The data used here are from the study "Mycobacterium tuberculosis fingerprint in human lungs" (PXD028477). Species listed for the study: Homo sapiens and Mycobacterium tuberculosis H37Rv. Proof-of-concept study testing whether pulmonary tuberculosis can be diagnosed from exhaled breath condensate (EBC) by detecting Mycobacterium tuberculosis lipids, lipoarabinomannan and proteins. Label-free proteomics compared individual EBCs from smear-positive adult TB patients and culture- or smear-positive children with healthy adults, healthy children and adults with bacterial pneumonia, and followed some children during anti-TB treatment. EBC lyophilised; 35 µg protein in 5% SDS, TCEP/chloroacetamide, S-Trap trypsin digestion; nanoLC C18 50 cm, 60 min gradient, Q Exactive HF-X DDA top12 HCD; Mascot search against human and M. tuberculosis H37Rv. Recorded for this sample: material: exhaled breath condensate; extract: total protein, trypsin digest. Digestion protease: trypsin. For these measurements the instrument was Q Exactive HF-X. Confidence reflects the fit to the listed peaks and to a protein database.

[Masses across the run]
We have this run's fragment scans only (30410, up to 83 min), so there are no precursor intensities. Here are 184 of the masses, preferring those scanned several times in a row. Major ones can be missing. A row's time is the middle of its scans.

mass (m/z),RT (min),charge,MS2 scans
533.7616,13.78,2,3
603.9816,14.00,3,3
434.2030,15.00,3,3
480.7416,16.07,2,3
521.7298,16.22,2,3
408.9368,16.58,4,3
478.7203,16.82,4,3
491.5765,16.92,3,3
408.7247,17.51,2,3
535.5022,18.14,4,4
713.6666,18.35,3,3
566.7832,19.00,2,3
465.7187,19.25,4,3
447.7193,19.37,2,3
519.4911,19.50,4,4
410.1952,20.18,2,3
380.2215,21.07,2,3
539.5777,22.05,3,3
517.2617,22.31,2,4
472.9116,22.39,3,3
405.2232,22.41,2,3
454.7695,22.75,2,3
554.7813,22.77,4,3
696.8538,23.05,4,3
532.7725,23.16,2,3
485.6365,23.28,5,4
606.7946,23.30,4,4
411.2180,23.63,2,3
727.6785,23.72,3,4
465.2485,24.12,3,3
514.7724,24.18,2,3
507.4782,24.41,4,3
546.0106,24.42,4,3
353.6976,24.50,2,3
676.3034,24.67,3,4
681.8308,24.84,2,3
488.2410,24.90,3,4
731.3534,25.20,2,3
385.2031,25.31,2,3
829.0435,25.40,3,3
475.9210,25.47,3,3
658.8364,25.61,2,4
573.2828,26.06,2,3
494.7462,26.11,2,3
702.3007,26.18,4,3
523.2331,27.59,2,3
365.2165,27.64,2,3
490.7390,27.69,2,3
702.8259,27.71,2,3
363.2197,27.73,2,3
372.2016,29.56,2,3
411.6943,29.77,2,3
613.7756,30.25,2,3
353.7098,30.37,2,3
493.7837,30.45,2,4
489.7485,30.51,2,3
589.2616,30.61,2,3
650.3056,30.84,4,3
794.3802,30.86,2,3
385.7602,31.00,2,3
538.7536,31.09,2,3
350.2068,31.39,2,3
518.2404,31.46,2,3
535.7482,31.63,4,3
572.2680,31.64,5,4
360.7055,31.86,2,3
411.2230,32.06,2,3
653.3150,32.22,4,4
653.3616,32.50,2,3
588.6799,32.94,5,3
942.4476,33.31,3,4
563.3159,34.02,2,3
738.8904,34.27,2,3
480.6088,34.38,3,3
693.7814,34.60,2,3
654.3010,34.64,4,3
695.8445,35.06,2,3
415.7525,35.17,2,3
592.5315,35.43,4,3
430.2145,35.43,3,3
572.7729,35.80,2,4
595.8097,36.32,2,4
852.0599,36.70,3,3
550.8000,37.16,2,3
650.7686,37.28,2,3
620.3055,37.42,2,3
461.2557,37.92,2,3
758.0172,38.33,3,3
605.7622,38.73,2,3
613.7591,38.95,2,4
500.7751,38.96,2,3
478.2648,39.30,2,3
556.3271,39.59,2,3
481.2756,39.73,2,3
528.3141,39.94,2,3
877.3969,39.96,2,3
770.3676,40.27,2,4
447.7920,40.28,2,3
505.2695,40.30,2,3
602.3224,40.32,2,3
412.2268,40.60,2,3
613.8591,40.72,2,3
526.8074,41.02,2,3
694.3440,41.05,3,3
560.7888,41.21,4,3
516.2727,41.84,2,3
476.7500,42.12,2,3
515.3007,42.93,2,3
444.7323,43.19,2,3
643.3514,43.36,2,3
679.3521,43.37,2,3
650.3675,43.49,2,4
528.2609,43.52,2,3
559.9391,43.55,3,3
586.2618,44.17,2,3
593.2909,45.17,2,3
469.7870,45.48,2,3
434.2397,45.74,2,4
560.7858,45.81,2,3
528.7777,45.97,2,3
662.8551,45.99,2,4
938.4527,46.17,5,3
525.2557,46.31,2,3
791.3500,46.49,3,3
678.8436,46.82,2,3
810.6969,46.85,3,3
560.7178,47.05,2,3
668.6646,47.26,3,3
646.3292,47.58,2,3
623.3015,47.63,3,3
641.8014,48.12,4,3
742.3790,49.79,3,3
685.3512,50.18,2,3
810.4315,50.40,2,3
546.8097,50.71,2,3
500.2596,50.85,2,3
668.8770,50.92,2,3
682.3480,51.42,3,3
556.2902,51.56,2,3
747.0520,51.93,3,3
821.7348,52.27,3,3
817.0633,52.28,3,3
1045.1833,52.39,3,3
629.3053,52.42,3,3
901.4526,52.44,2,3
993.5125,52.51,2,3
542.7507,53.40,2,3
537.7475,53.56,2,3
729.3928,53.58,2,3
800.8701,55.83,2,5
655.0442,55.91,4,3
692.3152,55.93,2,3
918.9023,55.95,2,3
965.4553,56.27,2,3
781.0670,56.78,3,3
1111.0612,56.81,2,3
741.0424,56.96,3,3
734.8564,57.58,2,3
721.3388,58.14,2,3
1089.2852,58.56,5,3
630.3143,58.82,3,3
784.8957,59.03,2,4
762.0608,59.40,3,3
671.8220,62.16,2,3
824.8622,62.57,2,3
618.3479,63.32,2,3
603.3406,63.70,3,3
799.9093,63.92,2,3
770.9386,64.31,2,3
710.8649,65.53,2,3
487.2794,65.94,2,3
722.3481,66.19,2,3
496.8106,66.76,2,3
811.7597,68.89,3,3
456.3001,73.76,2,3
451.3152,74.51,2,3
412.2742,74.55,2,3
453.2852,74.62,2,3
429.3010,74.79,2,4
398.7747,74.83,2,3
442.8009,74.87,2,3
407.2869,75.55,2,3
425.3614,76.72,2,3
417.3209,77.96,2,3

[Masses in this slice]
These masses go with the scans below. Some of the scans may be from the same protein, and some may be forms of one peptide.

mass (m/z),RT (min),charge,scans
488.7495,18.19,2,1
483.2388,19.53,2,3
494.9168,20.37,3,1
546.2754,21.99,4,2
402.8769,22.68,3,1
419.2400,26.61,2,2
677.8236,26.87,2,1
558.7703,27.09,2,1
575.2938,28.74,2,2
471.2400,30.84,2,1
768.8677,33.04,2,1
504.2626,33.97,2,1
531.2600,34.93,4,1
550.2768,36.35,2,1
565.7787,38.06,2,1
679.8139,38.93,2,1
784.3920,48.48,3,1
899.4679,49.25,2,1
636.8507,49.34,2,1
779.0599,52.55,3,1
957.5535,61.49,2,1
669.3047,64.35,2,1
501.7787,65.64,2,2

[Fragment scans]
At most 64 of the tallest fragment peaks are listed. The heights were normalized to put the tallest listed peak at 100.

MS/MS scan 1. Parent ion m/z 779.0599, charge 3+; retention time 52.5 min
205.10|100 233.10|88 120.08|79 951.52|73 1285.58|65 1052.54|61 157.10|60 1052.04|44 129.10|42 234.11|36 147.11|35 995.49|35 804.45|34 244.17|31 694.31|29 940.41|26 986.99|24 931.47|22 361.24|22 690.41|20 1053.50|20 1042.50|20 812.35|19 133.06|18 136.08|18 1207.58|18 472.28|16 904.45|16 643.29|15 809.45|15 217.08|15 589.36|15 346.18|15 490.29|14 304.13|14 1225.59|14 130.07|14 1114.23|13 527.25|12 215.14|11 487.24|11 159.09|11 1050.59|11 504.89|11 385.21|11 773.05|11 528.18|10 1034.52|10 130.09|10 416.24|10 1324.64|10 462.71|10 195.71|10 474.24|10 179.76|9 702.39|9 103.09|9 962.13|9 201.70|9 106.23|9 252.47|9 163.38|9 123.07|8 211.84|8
Hits:
1. TMIQARPEDAGDVFNTVETIK, very high
From: Probable fatty oxidation protein FadB (fadB, O53872)
Assigned peaks: 120.08 = immonium F, 129.10 = y1-H2O, 130.09 = y1-NH3, 147.11 = y1, 205.10 = a2, 215.14 = internal TI, 233.10 = b2, 346.18 = b3, 361.24 = y3, 472.28 = y4-H2O, 474.24 = b4, 490.29 = y4, 589.36 = y5, 643.29 = b12²⁺, 690.41 = y6, 773.05 = precursor-H2O³⁺, 804.45 = y7, 931.47 = y17²⁺, 951.52 = y8, 986.99 = y18-NH3²⁺, 995.49 = y18²⁺, 1042.50 = b9, 1050.59 = y9, 1052.04 = y19²⁺, 1052.54 = y19²⁺+i, 1285.58 = b12

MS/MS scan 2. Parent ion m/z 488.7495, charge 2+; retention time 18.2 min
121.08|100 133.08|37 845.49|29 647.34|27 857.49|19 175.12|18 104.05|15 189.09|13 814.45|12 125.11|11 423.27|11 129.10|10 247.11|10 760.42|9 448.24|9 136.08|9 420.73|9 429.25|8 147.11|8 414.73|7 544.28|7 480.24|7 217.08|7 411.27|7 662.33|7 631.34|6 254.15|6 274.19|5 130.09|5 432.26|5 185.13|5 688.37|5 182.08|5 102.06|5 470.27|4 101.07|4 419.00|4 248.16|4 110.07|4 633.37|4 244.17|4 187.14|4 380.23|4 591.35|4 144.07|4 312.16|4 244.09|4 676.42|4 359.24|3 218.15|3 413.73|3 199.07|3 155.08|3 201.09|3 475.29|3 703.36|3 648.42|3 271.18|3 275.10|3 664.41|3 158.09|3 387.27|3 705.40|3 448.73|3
Hits:
1. DTIGDQVTK, very high
From: Helicase (ERS007741_01847, A0A655IXM8)
Assigned peaks: 101.07 = immonium Q, 129.10 = y1-H2O, 130.09 = y1-NH3, 147.11 = y1, 189.09 = a2, 199.07 = b2-H2O, 217.08 = b2, 248.16 = y2, 312.16 = b3-H2O, 475.29 = y4, 480.24 = precursor-NH3²⁺, 647.34 = y6, 760.42 = y7

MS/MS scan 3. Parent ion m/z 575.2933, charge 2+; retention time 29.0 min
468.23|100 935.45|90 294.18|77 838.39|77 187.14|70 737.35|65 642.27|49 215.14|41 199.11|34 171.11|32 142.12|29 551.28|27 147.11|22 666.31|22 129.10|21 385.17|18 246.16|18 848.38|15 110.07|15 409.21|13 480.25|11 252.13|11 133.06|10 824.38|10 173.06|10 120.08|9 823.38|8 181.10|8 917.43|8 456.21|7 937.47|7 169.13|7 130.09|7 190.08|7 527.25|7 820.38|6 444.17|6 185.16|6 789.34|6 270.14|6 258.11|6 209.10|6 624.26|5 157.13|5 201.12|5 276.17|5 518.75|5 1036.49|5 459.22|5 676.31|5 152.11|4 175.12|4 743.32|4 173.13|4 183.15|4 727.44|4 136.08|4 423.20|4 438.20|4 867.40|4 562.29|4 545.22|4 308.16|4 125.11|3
Hits:
1. ITPTADAADFK, very high
From: Probable fatty oxidation protein FadB (fadB, O53872)
Assigned peaks: 120.08 = immonium F, 129.10 = y1-H2O, 130.09 = y1-NH3, 147.11 = y1, 171.11 = internal TP-CO, 181.10 = internal TP-H2O, 187.14 = a2, 199.11 = internal TP, 215.14 = b2, 252.13 = internal PTA-H2O, 258.11 = internal ADA, 270.14 = internal PTA, 276.17 = y2-H2O, 294.18 = y2, 385.17 = internal PTAD, 409.21 = y3, 456.21 = internal PTADA, 459.22 = y9-H2O²⁺, 468.23 = y9²⁺, 480.25 = y4, 518.75 = y10²⁺, 527.25 = internal PTADAA, 551.28 = y5, 666.31 = y6, 737.35 = y7, 820.38 = y8-H2O, 838.39 = y8, 917.43 = y9-H2O, 935.45 = y9, 1036.49 = y10

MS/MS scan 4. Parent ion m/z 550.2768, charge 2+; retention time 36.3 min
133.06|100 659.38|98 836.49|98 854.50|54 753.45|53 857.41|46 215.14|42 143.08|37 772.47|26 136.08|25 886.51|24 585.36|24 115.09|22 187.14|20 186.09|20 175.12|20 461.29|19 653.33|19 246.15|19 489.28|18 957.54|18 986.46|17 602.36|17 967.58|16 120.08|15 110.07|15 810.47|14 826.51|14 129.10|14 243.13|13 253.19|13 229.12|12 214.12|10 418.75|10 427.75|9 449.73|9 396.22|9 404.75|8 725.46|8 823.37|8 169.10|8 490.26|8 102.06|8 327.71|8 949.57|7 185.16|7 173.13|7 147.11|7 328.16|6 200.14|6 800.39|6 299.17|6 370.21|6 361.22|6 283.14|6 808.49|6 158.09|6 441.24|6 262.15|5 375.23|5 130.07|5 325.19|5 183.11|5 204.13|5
Hits:
1. LEGFYESVR, very high
From: Helicase (ERS007741_01847, A0A655IXM8)
Assigned peaks: 102.06 = immonium E, 120.08 = immonium F, 136.08 = immonium Y, 158.09 = y1-NH3, 175.12 = y1, 215.14 = a2, 243.13 = b2, 361.22 = y3, 490.26 = y4, 653.33 = y5, 800.39 = y6, 857.41 = y7, 986.46 = y8
Another precursor seems to contribute: AAANLGINLSR [z=2] - 143.08 = b2, 214.12 = b3, 262.15 = y2, 328.16 = b4, 375.23 = y3, 441.24 = b5, 489.28 = y4, 602.36 = y5, 659.38 = y6, 772.47 = y7, 886.51 = y8, 957.54 = y9

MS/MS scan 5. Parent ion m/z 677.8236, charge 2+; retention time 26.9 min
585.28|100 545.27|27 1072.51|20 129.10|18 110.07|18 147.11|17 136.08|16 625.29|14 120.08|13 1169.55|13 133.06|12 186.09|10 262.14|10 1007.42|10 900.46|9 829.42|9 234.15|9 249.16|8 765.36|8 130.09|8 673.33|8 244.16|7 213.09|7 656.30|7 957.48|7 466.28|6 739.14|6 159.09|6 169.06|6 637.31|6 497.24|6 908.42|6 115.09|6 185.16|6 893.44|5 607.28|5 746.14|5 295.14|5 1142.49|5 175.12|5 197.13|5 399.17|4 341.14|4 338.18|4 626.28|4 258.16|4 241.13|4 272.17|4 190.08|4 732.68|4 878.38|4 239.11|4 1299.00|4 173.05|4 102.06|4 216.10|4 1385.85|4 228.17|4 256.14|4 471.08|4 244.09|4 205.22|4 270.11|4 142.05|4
Hits:
1. ANPDGAGVQPWDK, very high
From: Probable fatty oxidation protein FadB (fadB, O53872)
Assigned peaks: 129.10 = y1-H2O, 130.09 = y1-NH3, 147.11 = y1, 159.09 = immonium W, 169.06 = b2-NH3, 173.05 = internal DG, 186.09 = b2, 213.09 = internal PD, 244.09 = internal DGA, 262.14 = y2, 270.11 = internal PDG, 341.14 = internal PDGA, 399.17 = internal PWD, 497.24 = internal PDGAGV, 545.27 = y4, 585.28 = y11²⁺, 656.30 = y5-NH3, 673.33 = y5, 829.42 = y7, 900.46 = y8, 957.48 = y9, 1072.51 = y10, 1169.55 = y11

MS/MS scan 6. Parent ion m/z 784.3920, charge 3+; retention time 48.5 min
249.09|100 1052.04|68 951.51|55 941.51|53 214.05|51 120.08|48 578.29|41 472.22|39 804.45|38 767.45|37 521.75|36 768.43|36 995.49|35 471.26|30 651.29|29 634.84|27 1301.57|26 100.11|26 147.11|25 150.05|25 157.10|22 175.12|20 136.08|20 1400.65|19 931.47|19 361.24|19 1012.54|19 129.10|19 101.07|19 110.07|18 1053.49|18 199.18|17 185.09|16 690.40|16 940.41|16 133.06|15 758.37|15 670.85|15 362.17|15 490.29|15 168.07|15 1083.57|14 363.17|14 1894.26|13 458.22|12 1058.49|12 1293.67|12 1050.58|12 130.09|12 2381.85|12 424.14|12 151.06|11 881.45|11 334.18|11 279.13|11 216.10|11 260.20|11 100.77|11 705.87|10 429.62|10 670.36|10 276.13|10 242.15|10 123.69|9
Compared with scan 1, the neutral mass is about 16.00 Da heavier. The peaks in common include scan 1's y4, y6, y7, y8, y9, y17²⁺, y18²⁺ and y19²⁺. Moved by the same mass, divided by the ion's charge: scan 1's b2 to 249.09, b3 to 362.17, b9 to 1058.49, b12 to 1301.57, b12²⁺ to 651.29.
Hits:
1. TM(+15.99)IQARPEDAGDVFNTVETIK, very high
From: Probable fatty oxidation protein FadB (fadB, O53872)
Assigned peaks: 101.07 = immonium Q, 120.08 = immonium F, 129.10 = y1-H2O, 130.09 = y1-NH3, 147.11 = y1, 185.09 = b2-CH4SO, 216.10 = internal NT, 242.15 = internal IQ, 249.09 = b2, 260.20 = y2, 334.18 = a3, 361.24 = y3, 362.17 = b3, 363.17 = internal FNT, 472.22 = b4-H2O, 490.29 = y4, 651.29 = b12²⁺, 690.40 = y6, 804.45 = y7, 931.47 = y17²⁺, 951.51 = y8, 995.49 = y18²⁺, 1050.58 = y9, 1052.04 = y19²⁺, 1058.49 = b9, 1293.67 = y12, 1301.57 = b12, 1400.65 = b13

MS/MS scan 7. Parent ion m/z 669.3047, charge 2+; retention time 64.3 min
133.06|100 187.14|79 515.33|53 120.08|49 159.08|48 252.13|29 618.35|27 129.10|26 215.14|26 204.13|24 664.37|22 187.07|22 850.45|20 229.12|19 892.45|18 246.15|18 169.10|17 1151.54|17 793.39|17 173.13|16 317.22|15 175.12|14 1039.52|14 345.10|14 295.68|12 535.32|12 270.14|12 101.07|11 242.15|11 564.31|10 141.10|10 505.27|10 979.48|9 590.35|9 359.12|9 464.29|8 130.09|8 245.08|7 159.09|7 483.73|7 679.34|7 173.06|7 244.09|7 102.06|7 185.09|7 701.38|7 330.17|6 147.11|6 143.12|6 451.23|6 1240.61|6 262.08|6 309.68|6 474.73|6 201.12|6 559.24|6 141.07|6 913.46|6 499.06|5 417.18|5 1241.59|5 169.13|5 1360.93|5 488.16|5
Hits:
1. DAGDEWEAFLGK, very high
From: Conserved protein (Rv3311, O53362)
Assigned peaks: 102.06 = immonium E, 120.08 = immonium F, 129.10 = y1-H2O, 130.09 = y1-NH3, 147.11 = y1, 159.08 = a2, 159.09 = immonium W, 187.07 = b2, 204.13 = y2, 244.09 = b3, 317.22 = y3, 359.12 = b4, 464.29 = y4, 488.16 = b5, 535.32 = y5, 664.37 = y6, 850.45 = y7, 979.48 = y8, 1151.54 = y10

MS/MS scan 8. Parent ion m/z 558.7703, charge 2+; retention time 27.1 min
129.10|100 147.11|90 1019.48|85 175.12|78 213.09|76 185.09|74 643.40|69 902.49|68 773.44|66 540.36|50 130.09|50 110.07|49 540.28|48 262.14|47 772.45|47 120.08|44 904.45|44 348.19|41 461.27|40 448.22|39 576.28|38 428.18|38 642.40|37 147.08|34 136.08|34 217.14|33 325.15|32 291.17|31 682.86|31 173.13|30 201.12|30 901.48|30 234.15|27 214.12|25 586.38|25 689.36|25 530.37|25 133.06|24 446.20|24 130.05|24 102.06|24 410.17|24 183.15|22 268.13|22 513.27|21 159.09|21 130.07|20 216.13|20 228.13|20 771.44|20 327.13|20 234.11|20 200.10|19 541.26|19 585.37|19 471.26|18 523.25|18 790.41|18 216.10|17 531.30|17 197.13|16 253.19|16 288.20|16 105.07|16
Hits:
1. PDNTIQWDK, very high
From: Probable fatty oxidation protein FadB (fadB, O53872)
Assigned peaks: 129.10 = y1-H2O, 130.09 = y1-NH3, 147.11 = y1, 159.09 = immonium W, 185.09 = a2, 213.09 = b2, 262.14 = y2, 327.13 = b3, 410.17 = b4-H2O, 428.18 = b4, 448.22 = y3, 513.27 = a5, 523.25 = b5-H2O, 541.26 = b5, 576.28 = y4, 689.36 = y5, 790.41 = y6, 904.45 = y7, 1019.48 = y8

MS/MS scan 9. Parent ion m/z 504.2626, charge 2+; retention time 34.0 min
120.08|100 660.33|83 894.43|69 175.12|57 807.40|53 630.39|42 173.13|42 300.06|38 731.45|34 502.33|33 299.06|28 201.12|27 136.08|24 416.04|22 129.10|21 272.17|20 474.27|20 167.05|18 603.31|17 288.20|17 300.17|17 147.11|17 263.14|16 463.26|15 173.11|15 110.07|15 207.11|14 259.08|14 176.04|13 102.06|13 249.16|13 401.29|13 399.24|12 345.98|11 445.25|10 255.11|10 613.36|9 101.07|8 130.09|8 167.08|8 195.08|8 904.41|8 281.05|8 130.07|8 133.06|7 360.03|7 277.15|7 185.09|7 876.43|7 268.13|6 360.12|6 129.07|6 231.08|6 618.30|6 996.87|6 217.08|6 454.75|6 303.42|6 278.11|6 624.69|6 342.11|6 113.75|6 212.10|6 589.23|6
Hits:
1. LSFGEAVER, very high
From: Helicase (ERS007741_01847, A0A655IXM8)
Assigned peaks: 102.06 = immonium E, 120.08 = immonium F, 173.13 = a2, 175.12 = y1, 201.12 = b2, 474.27 = y4, 603.31 = y5, 660.33 = y6, 807.40 = y7, 876.43 = y8-H2O, 894.43 = y8

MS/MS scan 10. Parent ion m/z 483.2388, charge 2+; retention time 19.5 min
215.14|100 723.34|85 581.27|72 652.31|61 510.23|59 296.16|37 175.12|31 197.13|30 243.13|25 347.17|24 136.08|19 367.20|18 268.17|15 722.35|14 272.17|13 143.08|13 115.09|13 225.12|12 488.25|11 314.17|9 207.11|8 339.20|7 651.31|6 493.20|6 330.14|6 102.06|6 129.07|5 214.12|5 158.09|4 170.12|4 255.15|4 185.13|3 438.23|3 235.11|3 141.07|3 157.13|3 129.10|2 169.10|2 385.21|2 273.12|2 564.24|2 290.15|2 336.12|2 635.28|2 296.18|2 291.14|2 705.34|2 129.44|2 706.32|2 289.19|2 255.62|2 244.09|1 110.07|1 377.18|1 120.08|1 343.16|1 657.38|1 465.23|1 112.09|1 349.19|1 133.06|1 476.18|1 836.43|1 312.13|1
Hits:
1. ELAAAYGDR, very high
From: Probable fatty oxidation protein FadB (fadB, O53872)
Assigned peaks: 102.06 = a1, 112.09 = immonium R-NH3, 115.09 = internal AA-CO, 136.08 = immonium Y, 143.08 = internal AA, 157.13 = internal LA-CO, 158.09 = y1-NH3, 175.12 = y1, 185.13 = internal LA, 207.11 = internal AY-CO, 214.12 = internal AAA, 215.14 = a2, 225.12 = b2-H2O, 235.11 = internal AY, 243.13 = b2, 255.62 = y4²⁺, 273.12 = y2-NH3, 290.15 = y2, 291.14 = y5²⁺, 296.16 = b3-H2O, 314.17 = b3, 330.14 = y3-NH3, 336.12 = internal YGD, 347.17 = y3, 367.20 = b4-H2O, 377.18 = internal AAAY, 385.21 = b4, 438.23 = b5-H2O, 493.20 = y4-NH3, 510.23 = y4, 564.24 = y5-NH3, 581.27 = y5, 635.28 = y6-NH3, 652.31 = y6, 705.34 = y7-H2O, 706.32 = y7-NH3, 723.34 = y7, 836.43 = y8

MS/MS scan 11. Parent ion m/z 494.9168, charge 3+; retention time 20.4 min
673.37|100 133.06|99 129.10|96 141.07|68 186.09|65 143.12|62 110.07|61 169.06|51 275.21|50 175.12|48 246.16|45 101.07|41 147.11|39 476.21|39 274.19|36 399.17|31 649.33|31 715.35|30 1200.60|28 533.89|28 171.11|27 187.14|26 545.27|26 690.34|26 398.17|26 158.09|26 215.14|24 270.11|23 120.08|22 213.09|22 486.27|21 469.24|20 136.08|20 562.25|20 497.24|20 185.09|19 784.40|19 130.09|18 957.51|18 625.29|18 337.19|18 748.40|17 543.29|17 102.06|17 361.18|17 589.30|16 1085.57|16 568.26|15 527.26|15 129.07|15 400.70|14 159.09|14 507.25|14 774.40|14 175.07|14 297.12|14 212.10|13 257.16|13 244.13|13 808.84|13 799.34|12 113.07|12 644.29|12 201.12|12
Against scan 5, this peptide measures about 128.10 Da heavier. Shared peaks include that scan's b2 and y1. Shifted by that mass, divided by the ion's charge: scan 5's y4 to 673.37 (y5 here), y7 to 957.51 (y8 here), y9 to 1085.57 (y10 here), y10 to 1200.60 (y11 here), y11²⁺ to 649.33 (y12²⁺ here).
Hits:
1. ANPDGAGVQPWDKK, very high
From: Probable fatty oxidation protein FadB (fadB, O53872)
Assigned peaks: 101.07 = immonium Q, 129.10 = y1-H2O, 130.09 = y1-NH3, 147.11 = y1, 158.09 = a2, 159.09 = immonium W, 169.06 = b2-NH3, 186.09 = b2, 270.11 = internal PDG, 275.21 = y2, 337.19 = y5²⁺, 398.17 = b4, 399.17 = internal PWD, 497.24 = internal PDGAGV, 527.26 = internal PWDK, 543.29 = y10²⁺, 649.33 = y12²⁺, 673.37 = y5, 784.40 = y6-NH3, 957.51 = y8, 1085.57 = y10, 1200.60 = y11
Another precursor seems to contribute: GIQTLDDAR [z=2] - 171.11 = b2, 175.12 = y1, 246.16 = y2, 361.18 = y3, 476.21 = y4, 589.30 = y5, 690.34 = y6

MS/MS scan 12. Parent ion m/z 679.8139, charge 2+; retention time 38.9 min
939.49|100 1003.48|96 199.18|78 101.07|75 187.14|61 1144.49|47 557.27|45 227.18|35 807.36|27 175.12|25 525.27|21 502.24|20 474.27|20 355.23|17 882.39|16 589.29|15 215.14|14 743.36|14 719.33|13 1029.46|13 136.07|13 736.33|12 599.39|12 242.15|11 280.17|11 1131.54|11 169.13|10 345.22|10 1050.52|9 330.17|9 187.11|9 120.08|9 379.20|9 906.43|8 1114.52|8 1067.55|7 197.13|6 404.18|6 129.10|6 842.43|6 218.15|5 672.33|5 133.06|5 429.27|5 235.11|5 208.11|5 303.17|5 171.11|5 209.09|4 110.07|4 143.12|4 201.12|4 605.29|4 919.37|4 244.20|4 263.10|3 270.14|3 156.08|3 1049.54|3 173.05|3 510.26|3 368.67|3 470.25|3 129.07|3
Hits:
1. TIDFYNSEVDR, very high
From: Helicase (ERS007741_01847, A0A655IXM8)
Assigned peaks: 120.08 = immonium F, 136.07 = immonium Y, 175.12 = y1, 187.14 = a2, 197.13 = b2-H2O, 215.14 = b2, 330.17 = b3, 605.29 = y5, 719.33 = y6, 736.33 = b6-H2O, 882.39 = y7, 1029.46 = y8, 1144.49 = y9
Another precursor seems to contribute: LIQPVAM(+15.99)DEGLR [z=2] - 227.18 = b2, 345.22 = y3, 355.23 = b3, 474.27 = y4, 589.29 = y5, 807.36 = y7, 906.43 = y8, 1003.48 = y9, 1131.54 = y10

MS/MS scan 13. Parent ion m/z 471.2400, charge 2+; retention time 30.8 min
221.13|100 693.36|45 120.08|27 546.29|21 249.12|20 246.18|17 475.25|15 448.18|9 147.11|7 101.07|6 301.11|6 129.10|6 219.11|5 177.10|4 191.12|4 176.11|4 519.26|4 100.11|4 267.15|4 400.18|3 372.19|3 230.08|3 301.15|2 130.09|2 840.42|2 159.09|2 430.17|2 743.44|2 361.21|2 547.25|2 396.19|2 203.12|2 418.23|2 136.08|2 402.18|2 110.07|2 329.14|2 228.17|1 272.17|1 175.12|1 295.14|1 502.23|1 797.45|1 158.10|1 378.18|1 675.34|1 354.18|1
Hits:
1. TFFAGGDVK, very high
From: Probable fatty oxidation protein FadB (fadB, O53872)
Assigned peaks: 120.08 = immonium F, 129.10 = y1-H2O, 130.09 = y1-NH3, 147.11 = y1, 191.12 = internal FA-CO, 219.11 = internal FA, 221.13 = a2, 228.17 = y2-H2O, 230.08 = internal GGD, 246.18 = y2, 249.12 = b2, 267.15 = internal FF-CO, 295.14 = internal FF, 301.11 = internal AGGD, 329.14 = internal GGDV, 361.21 = y3, 378.18 = b3-H2O, 396.19 = b3, 418.23 = y4, 475.25 = y5, 546.29 = y6, 675.34 = y7-H2O, 693.36 = y7, 840.42 = y8

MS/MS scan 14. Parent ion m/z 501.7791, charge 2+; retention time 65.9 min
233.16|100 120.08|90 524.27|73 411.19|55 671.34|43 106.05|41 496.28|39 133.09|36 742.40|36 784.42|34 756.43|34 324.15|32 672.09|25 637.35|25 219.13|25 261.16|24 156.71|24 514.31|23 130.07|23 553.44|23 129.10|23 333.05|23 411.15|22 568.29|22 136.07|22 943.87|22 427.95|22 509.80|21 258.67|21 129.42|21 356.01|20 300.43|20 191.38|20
Hits:
1. FLPPESLLS, high
From: Probable fatty oxidation protein FadB (fadB, O53872)
Assigned peaks: 106.05 = y1, 120.08 = immonium F, 219.13 = y2, 233.16 = a2, 261.16 = b2, 324.15 = internal PPE, 411.19 = internal PPES, 524.27 = internal PPESL, 637.35 = internal PPESLL, 671.34 = b6, 742.40 = y7, 756.43 = a7, 784.42 = b7

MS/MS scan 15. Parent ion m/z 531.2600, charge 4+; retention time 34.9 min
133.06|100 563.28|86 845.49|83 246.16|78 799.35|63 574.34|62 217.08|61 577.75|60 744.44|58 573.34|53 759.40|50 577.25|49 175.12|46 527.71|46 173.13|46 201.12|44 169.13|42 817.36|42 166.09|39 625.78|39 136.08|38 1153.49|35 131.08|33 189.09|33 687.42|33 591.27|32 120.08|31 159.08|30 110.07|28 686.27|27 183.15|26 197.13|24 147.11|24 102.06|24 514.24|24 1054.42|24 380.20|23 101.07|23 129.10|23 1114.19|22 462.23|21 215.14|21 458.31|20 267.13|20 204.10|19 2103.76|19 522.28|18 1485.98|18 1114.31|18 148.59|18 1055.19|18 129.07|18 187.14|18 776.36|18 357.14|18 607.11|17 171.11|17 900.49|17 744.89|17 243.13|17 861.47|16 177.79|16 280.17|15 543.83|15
Hits:
1. SAEDYHVHDVPIPVTTDAR, very high
From: Helicase (ERS007741_01847, A0A655IXM8)
Assigned peaks: 102.06 = immonium E, 110.07 = immonium H, 131.08 = a2, 136.08 = immonium Y, 159.08 = b2, 175.12 = y1, 246.16 = y2, 380.20 = y7²⁺, 462.23 = y4, 527.71 = b9²⁺, 563.28 = y5, 577.25 = b10²⁺, 577.75 = b10²⁺+i, 625.78 = b11²⁺, 759.40 = y7, 1054.42 = b9, 1153.49 = b10

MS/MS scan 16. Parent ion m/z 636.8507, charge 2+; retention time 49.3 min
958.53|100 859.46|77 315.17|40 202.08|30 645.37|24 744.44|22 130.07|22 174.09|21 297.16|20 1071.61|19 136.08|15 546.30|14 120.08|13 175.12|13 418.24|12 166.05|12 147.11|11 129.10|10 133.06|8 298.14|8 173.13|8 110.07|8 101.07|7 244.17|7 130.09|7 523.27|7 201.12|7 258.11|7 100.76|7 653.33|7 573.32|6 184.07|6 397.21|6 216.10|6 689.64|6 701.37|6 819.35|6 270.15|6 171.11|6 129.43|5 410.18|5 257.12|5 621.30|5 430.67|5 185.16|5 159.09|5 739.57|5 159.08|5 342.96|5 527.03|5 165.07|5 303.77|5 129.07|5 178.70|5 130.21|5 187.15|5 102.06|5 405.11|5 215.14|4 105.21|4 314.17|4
Hits:
1. NSIVDVVQSVGR, very high
From: Helicase (ERS007741_01847, A0A655IXM8)
Assigned peaks: 101.07 = immonium Q, 173.13 = internal SI-CO, 174.09 = a2, 175.12 = y1, 184.07 = b2-H2O, 201.12 = internal SI, 202.08 = b2, 216.10 = internal QS, 297.16 = b3-H2O, 298.14 = b3-NH3, 314.17 = internal VDV, 315.17 = b3, 397.21 = b4-NH3, 418.24 = y4, 546.30 = y5, 645.37 = y6, 744.44 = y7, 859.46 = y8, 958.53 = y9, 1071.61 = y10

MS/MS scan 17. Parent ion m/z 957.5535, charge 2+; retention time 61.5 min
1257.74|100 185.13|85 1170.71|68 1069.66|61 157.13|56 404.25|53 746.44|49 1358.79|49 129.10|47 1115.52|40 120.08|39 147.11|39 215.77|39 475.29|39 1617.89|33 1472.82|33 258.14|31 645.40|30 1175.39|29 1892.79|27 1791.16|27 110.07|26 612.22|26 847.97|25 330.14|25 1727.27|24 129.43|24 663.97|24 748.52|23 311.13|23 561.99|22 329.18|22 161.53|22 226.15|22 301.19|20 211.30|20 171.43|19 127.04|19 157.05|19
Hits:
1. AILGSNTSTLPITGLATGVK, very high
From: Probable fatty oxidation protein FadB (fadB, O53872)
Assigned peaks: 129.10 = y1-H2O, 147.11 = y1, 157.13 = a2, 185.13 = b2, 258.14 = internal LGS, 329.18 = internal ATGV, 404.25 = y4, 475.29 = y5, 645.40 = y7, 746.44 = y8, 1069.66 = y11, 1170.71 = y12, 1257.74 = y13, 1358.79 = y14, 1472.82 = y15

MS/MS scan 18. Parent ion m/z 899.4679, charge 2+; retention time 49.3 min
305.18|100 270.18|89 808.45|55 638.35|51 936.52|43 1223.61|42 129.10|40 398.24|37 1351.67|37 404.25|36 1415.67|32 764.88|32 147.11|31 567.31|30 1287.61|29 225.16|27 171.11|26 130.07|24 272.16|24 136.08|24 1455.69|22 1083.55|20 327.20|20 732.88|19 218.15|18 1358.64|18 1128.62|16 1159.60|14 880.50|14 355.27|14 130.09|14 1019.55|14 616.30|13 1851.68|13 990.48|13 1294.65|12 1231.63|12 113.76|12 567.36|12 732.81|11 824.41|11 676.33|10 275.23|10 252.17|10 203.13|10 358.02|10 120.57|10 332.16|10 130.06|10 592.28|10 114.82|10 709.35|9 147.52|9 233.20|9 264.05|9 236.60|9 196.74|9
Hits:
1. IGVLGAGM(+15.99)M(+15.99)GAGIAYVSAK, very high
From: Probable fatty oxidation protein FadB (fadB, O53872)
Assigned peaks: 129.10 = y1-H2O, 130.09 = y1-NH3, 136.08 = immonium Y, 147.11 = y1, 171.11 = b2, 218.15 = y2, 252.17 = b3-H2O, 270.18 = b3, 305.18 = y3, 327.20 = internal GVLG, 404.25 = y4, 567.31 = y5, 638.35 = y6, 732.88 = y16-CH4SO²⁺, 764.88 = y16²⁺, 808.45 = y8, 936.52 = y10, 990.48 = b11, 1019.55 = y11-CH4SO, 1083.55 = y11, 1223.61 = y13-CH4SO, 1231.63 = b14, 1287.61 = y13, 1294.65 = y14-CH4SO, 1351.67 = y15-CH4SO, 1358.64 = y14, 1415.67 = y15

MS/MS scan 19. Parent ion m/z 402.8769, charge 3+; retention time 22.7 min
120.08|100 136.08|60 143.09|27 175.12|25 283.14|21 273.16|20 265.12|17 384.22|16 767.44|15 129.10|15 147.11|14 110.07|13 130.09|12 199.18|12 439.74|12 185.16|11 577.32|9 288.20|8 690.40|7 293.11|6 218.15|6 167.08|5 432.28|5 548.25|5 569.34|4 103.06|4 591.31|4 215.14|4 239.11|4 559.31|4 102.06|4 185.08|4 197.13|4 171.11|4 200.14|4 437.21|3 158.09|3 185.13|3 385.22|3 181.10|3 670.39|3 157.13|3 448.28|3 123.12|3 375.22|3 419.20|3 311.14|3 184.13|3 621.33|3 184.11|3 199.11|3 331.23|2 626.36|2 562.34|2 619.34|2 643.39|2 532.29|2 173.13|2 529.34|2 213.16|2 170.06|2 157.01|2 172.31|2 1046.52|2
Hits:
1. FYEPTHTLAK, very high
From: Helicase (ERS007741_01847, A0A655IXM8)
Assigned peaks: 102.06 = immonium E, 110.07 = immonium H, 120.08 = immonium F, 129.10 = y1-H2O, 130.09 = y1-NH3, 136.08 = immonium Y, 147.11 = y1, 157.13 = internal LA-CO, 171.11 = internal PT-CO, 181.10 = internal PT-H2O, 185.13 = internal LA, 197.13 = internal TL-H2O, 199.11 = internal PT, 200.14 = y2-H2O, 215.14 = internal TL, 218.15 = y2, 239.11 = internal TH, 265.12 = internal YE-CO, 283.14 = a2, 293.11 = internal YE, 311.14 = b2, 331.23 = y3, 375.22 = y7-H2O²⁺, 384.22 = y7²⁺, 432.28 = y4, 437.21 = internal PTHT, 439.74 = y8-H2O²⁺, 569.34 = y5, 621.33 = internal PTHTLA, 670.39 = y6, 767.44 = y7

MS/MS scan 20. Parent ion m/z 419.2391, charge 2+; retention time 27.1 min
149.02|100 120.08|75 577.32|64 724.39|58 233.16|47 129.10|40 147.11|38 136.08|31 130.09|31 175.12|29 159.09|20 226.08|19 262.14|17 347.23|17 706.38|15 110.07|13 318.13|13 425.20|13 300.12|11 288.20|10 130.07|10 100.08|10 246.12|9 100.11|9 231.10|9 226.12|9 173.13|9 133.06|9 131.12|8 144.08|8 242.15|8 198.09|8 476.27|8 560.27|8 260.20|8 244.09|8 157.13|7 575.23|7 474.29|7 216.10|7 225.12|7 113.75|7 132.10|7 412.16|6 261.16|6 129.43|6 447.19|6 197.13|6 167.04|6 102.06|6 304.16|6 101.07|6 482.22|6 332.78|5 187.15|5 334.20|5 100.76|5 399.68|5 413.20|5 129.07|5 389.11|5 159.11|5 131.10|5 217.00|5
Hits:
1. IFTESIK, high
From: Helicase (ERS007741_01847, A0A655IXM8)
Assigned peaks: 102.06 = immonium E, 120.08 = immonium F, 129.10 = y1-H2O, 130.09 = y1-NH3, 147.11 = y1, 233.16 = a2, 260.20 = y2, 261.16 = b2, 300.12 = internal TES-H2O, 318.13 = internal TES, 347.23 = y3, 476.27 = y4, 560.27 = b5-H2O, 577.32 = y5, 706.38 = y6-H2O, 724.39 = y6

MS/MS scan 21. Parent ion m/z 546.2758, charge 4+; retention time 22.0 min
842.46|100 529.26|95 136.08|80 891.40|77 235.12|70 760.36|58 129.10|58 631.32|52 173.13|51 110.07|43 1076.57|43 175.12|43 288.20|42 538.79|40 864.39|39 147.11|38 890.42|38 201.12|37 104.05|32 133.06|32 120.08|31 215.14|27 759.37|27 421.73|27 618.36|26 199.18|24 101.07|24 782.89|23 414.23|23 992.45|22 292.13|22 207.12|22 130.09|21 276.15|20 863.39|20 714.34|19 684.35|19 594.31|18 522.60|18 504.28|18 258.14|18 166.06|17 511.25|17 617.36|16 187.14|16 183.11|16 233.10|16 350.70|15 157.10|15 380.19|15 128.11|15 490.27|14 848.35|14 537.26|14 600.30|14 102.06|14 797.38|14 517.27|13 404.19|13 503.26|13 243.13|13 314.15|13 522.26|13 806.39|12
Hits:
1. KGVEDAGGTYQPHPAEAVVEK, very high
From: Probable fatty oxidation protein FadB (fadB, O53872)
Assigned peaks: 101.07 = immonium Q, 102.06 = immonium E, 110.07 = immonium H, 129.10 = y1-H2O, 130.09 = y1-NH3, 136.08 = immonium Y, 147.11 = y1, 258.14 = y2-H2O, 276.15 = y2, 414.23 = b4, 421.73 = y8²⁺, 490.27 = y9²⁺, 511.25 = b5-H2O, 529.26 = b5, 538.79 = y10²⁺, 594.31 = y11-NH3²⁺, 600.30 = b6, 684.35 = y12²⁺, 714.34 = b8, 782.89 = y15-H2O²⁺, 797.38 = b9-H2O, 842.46 = y8, 1076.57 = y10

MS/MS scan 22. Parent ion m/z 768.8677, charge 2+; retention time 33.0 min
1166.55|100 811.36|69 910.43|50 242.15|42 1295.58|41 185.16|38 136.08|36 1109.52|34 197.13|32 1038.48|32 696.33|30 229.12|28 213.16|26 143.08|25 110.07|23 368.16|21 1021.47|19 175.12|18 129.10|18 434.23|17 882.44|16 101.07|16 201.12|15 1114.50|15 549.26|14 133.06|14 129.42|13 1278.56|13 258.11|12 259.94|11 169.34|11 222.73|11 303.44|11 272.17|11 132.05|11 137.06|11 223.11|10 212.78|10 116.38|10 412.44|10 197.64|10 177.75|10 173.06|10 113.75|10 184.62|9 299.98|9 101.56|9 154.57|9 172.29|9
Hits:
1. AAVEGAQVDFDTASR, very high
From: Probable fatty oxidation protein FadB (fadB, O53872)
Assigned peaks: 101.07 = immonium Q, 143.08 = b2, 175.12 = y1, 201.12 = internal VE-CO, 229.12 = internal VE, 242.15 = b3, 258.11 = internal EGA, 434.23 = y4, 549.26 = y5, 696.33 = y6, 811.36 = y7, 910.43 = y8, 1038.48 = y9, 1109.52 = y10, 1166.55 = y11, 1278.56 = y12-NH3, 1295.58 = y12

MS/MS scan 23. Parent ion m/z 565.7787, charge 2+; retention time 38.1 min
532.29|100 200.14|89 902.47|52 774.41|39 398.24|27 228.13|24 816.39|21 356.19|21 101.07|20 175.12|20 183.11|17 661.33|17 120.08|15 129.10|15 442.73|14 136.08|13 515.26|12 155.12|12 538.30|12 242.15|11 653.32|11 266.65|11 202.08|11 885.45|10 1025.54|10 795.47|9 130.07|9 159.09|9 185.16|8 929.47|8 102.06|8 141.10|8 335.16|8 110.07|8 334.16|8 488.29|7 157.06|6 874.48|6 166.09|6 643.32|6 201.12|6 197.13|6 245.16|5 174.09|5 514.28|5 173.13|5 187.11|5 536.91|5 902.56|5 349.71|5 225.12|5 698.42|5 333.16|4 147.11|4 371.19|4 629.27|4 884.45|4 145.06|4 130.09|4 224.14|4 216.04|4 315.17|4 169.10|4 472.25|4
Hits:
1. NSLYDSYIR, high
From: Helicase (ERS007741_01847, A0A655IXM8)
Assigned peaks: 136.08 = immonium Y, 174.09 = a2, 175.12 = y1, 202.08 = b2, 315.17 = b3, 538.30 = y4, 653.32 = y5, 816.39 = y6, 929.47 = y7
Another precursor seems to contribute: NIQLEPPYR [z=2] - 228.13 = b2, 356.19 = b3, 532.29 = y4, 661.33 = y5, 774.41 = y6, 902.47 = y7

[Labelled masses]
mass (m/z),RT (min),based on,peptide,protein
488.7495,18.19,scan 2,DTIGDQVTK,Helicase (A0A655IXM8)
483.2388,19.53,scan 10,ELAAAYGDR,fadB
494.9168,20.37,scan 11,ANPDGAGVQPWDKK,fadB
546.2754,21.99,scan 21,KGVEDAGGTYQPHPAEAVVEK,fadB
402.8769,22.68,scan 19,FYEPTHTLAK,Helicase (A0A655IXM8)
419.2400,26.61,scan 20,IFTESIK,Helicase (A0A655IXM8)
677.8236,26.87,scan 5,ANPDGAGVQPWDK,fadB
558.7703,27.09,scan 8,PDNTIQWDK,fadB
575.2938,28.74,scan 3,ITPTADAADFK,fadB
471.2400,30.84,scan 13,TFFAGGDVK,fadB
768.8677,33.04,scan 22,AAVEGAQVDFDTASR,fadB
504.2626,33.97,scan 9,LSFGEAVER,Helicase (A0A655IXM8)
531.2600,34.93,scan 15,SAEDYHVHDVPIPVTTDAR,Helicase (A0A655IXM8)
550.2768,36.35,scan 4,LEGFYESVR,Helicase (A0A655IXM8)
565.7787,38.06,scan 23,NSLYDSYIR,Helicase (A0A655IXM8)
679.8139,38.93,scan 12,TIDFYNSEVDR,Helicase (A0A655IXM8)
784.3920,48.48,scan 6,TM(+15.99)IQARPEDAGDVFNTVETIK,fadB
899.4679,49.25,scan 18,IGVLGAGM(+15.99)M(+15.99)GAGIAYVSAK,fadB
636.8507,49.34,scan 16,NSIVDVVQSVGR,Helicase (A0A655IXM8)
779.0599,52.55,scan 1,TMIQARPEDAGDVFNTVETIK,fadB
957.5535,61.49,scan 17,AILGSNTSTLPITGLATGVK,fadB
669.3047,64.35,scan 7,DAGDEWEAFLGK,Conserved protein (O53362)
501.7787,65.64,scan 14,FLPPESLLS,fadB

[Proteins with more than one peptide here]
- Scans 1, 3, 5, 6, 8, 10, 11, 13, 14, 17, 18, 21 and 22: 12 peptides of Probable fatty oxidation protein FadB (fadB, O53872). These scans cover residues 2-10, 63-92, 211-224, 267-281, 328-346, 393-403, 434-453, 569-589 and 703-720 of its 720 residues.
- Scans 2, 4, 9, 12, 15, 16, 19, 20 and 23: 9 peptides of Helicase (ERS007741_01847, A0A655IXM8). These scans cover residues 81-90, 260-278, 364-370, 396-404, 564-575, 811-819, 1044-1052, 1240-1250 and 1419-1427 of its 1616 residues.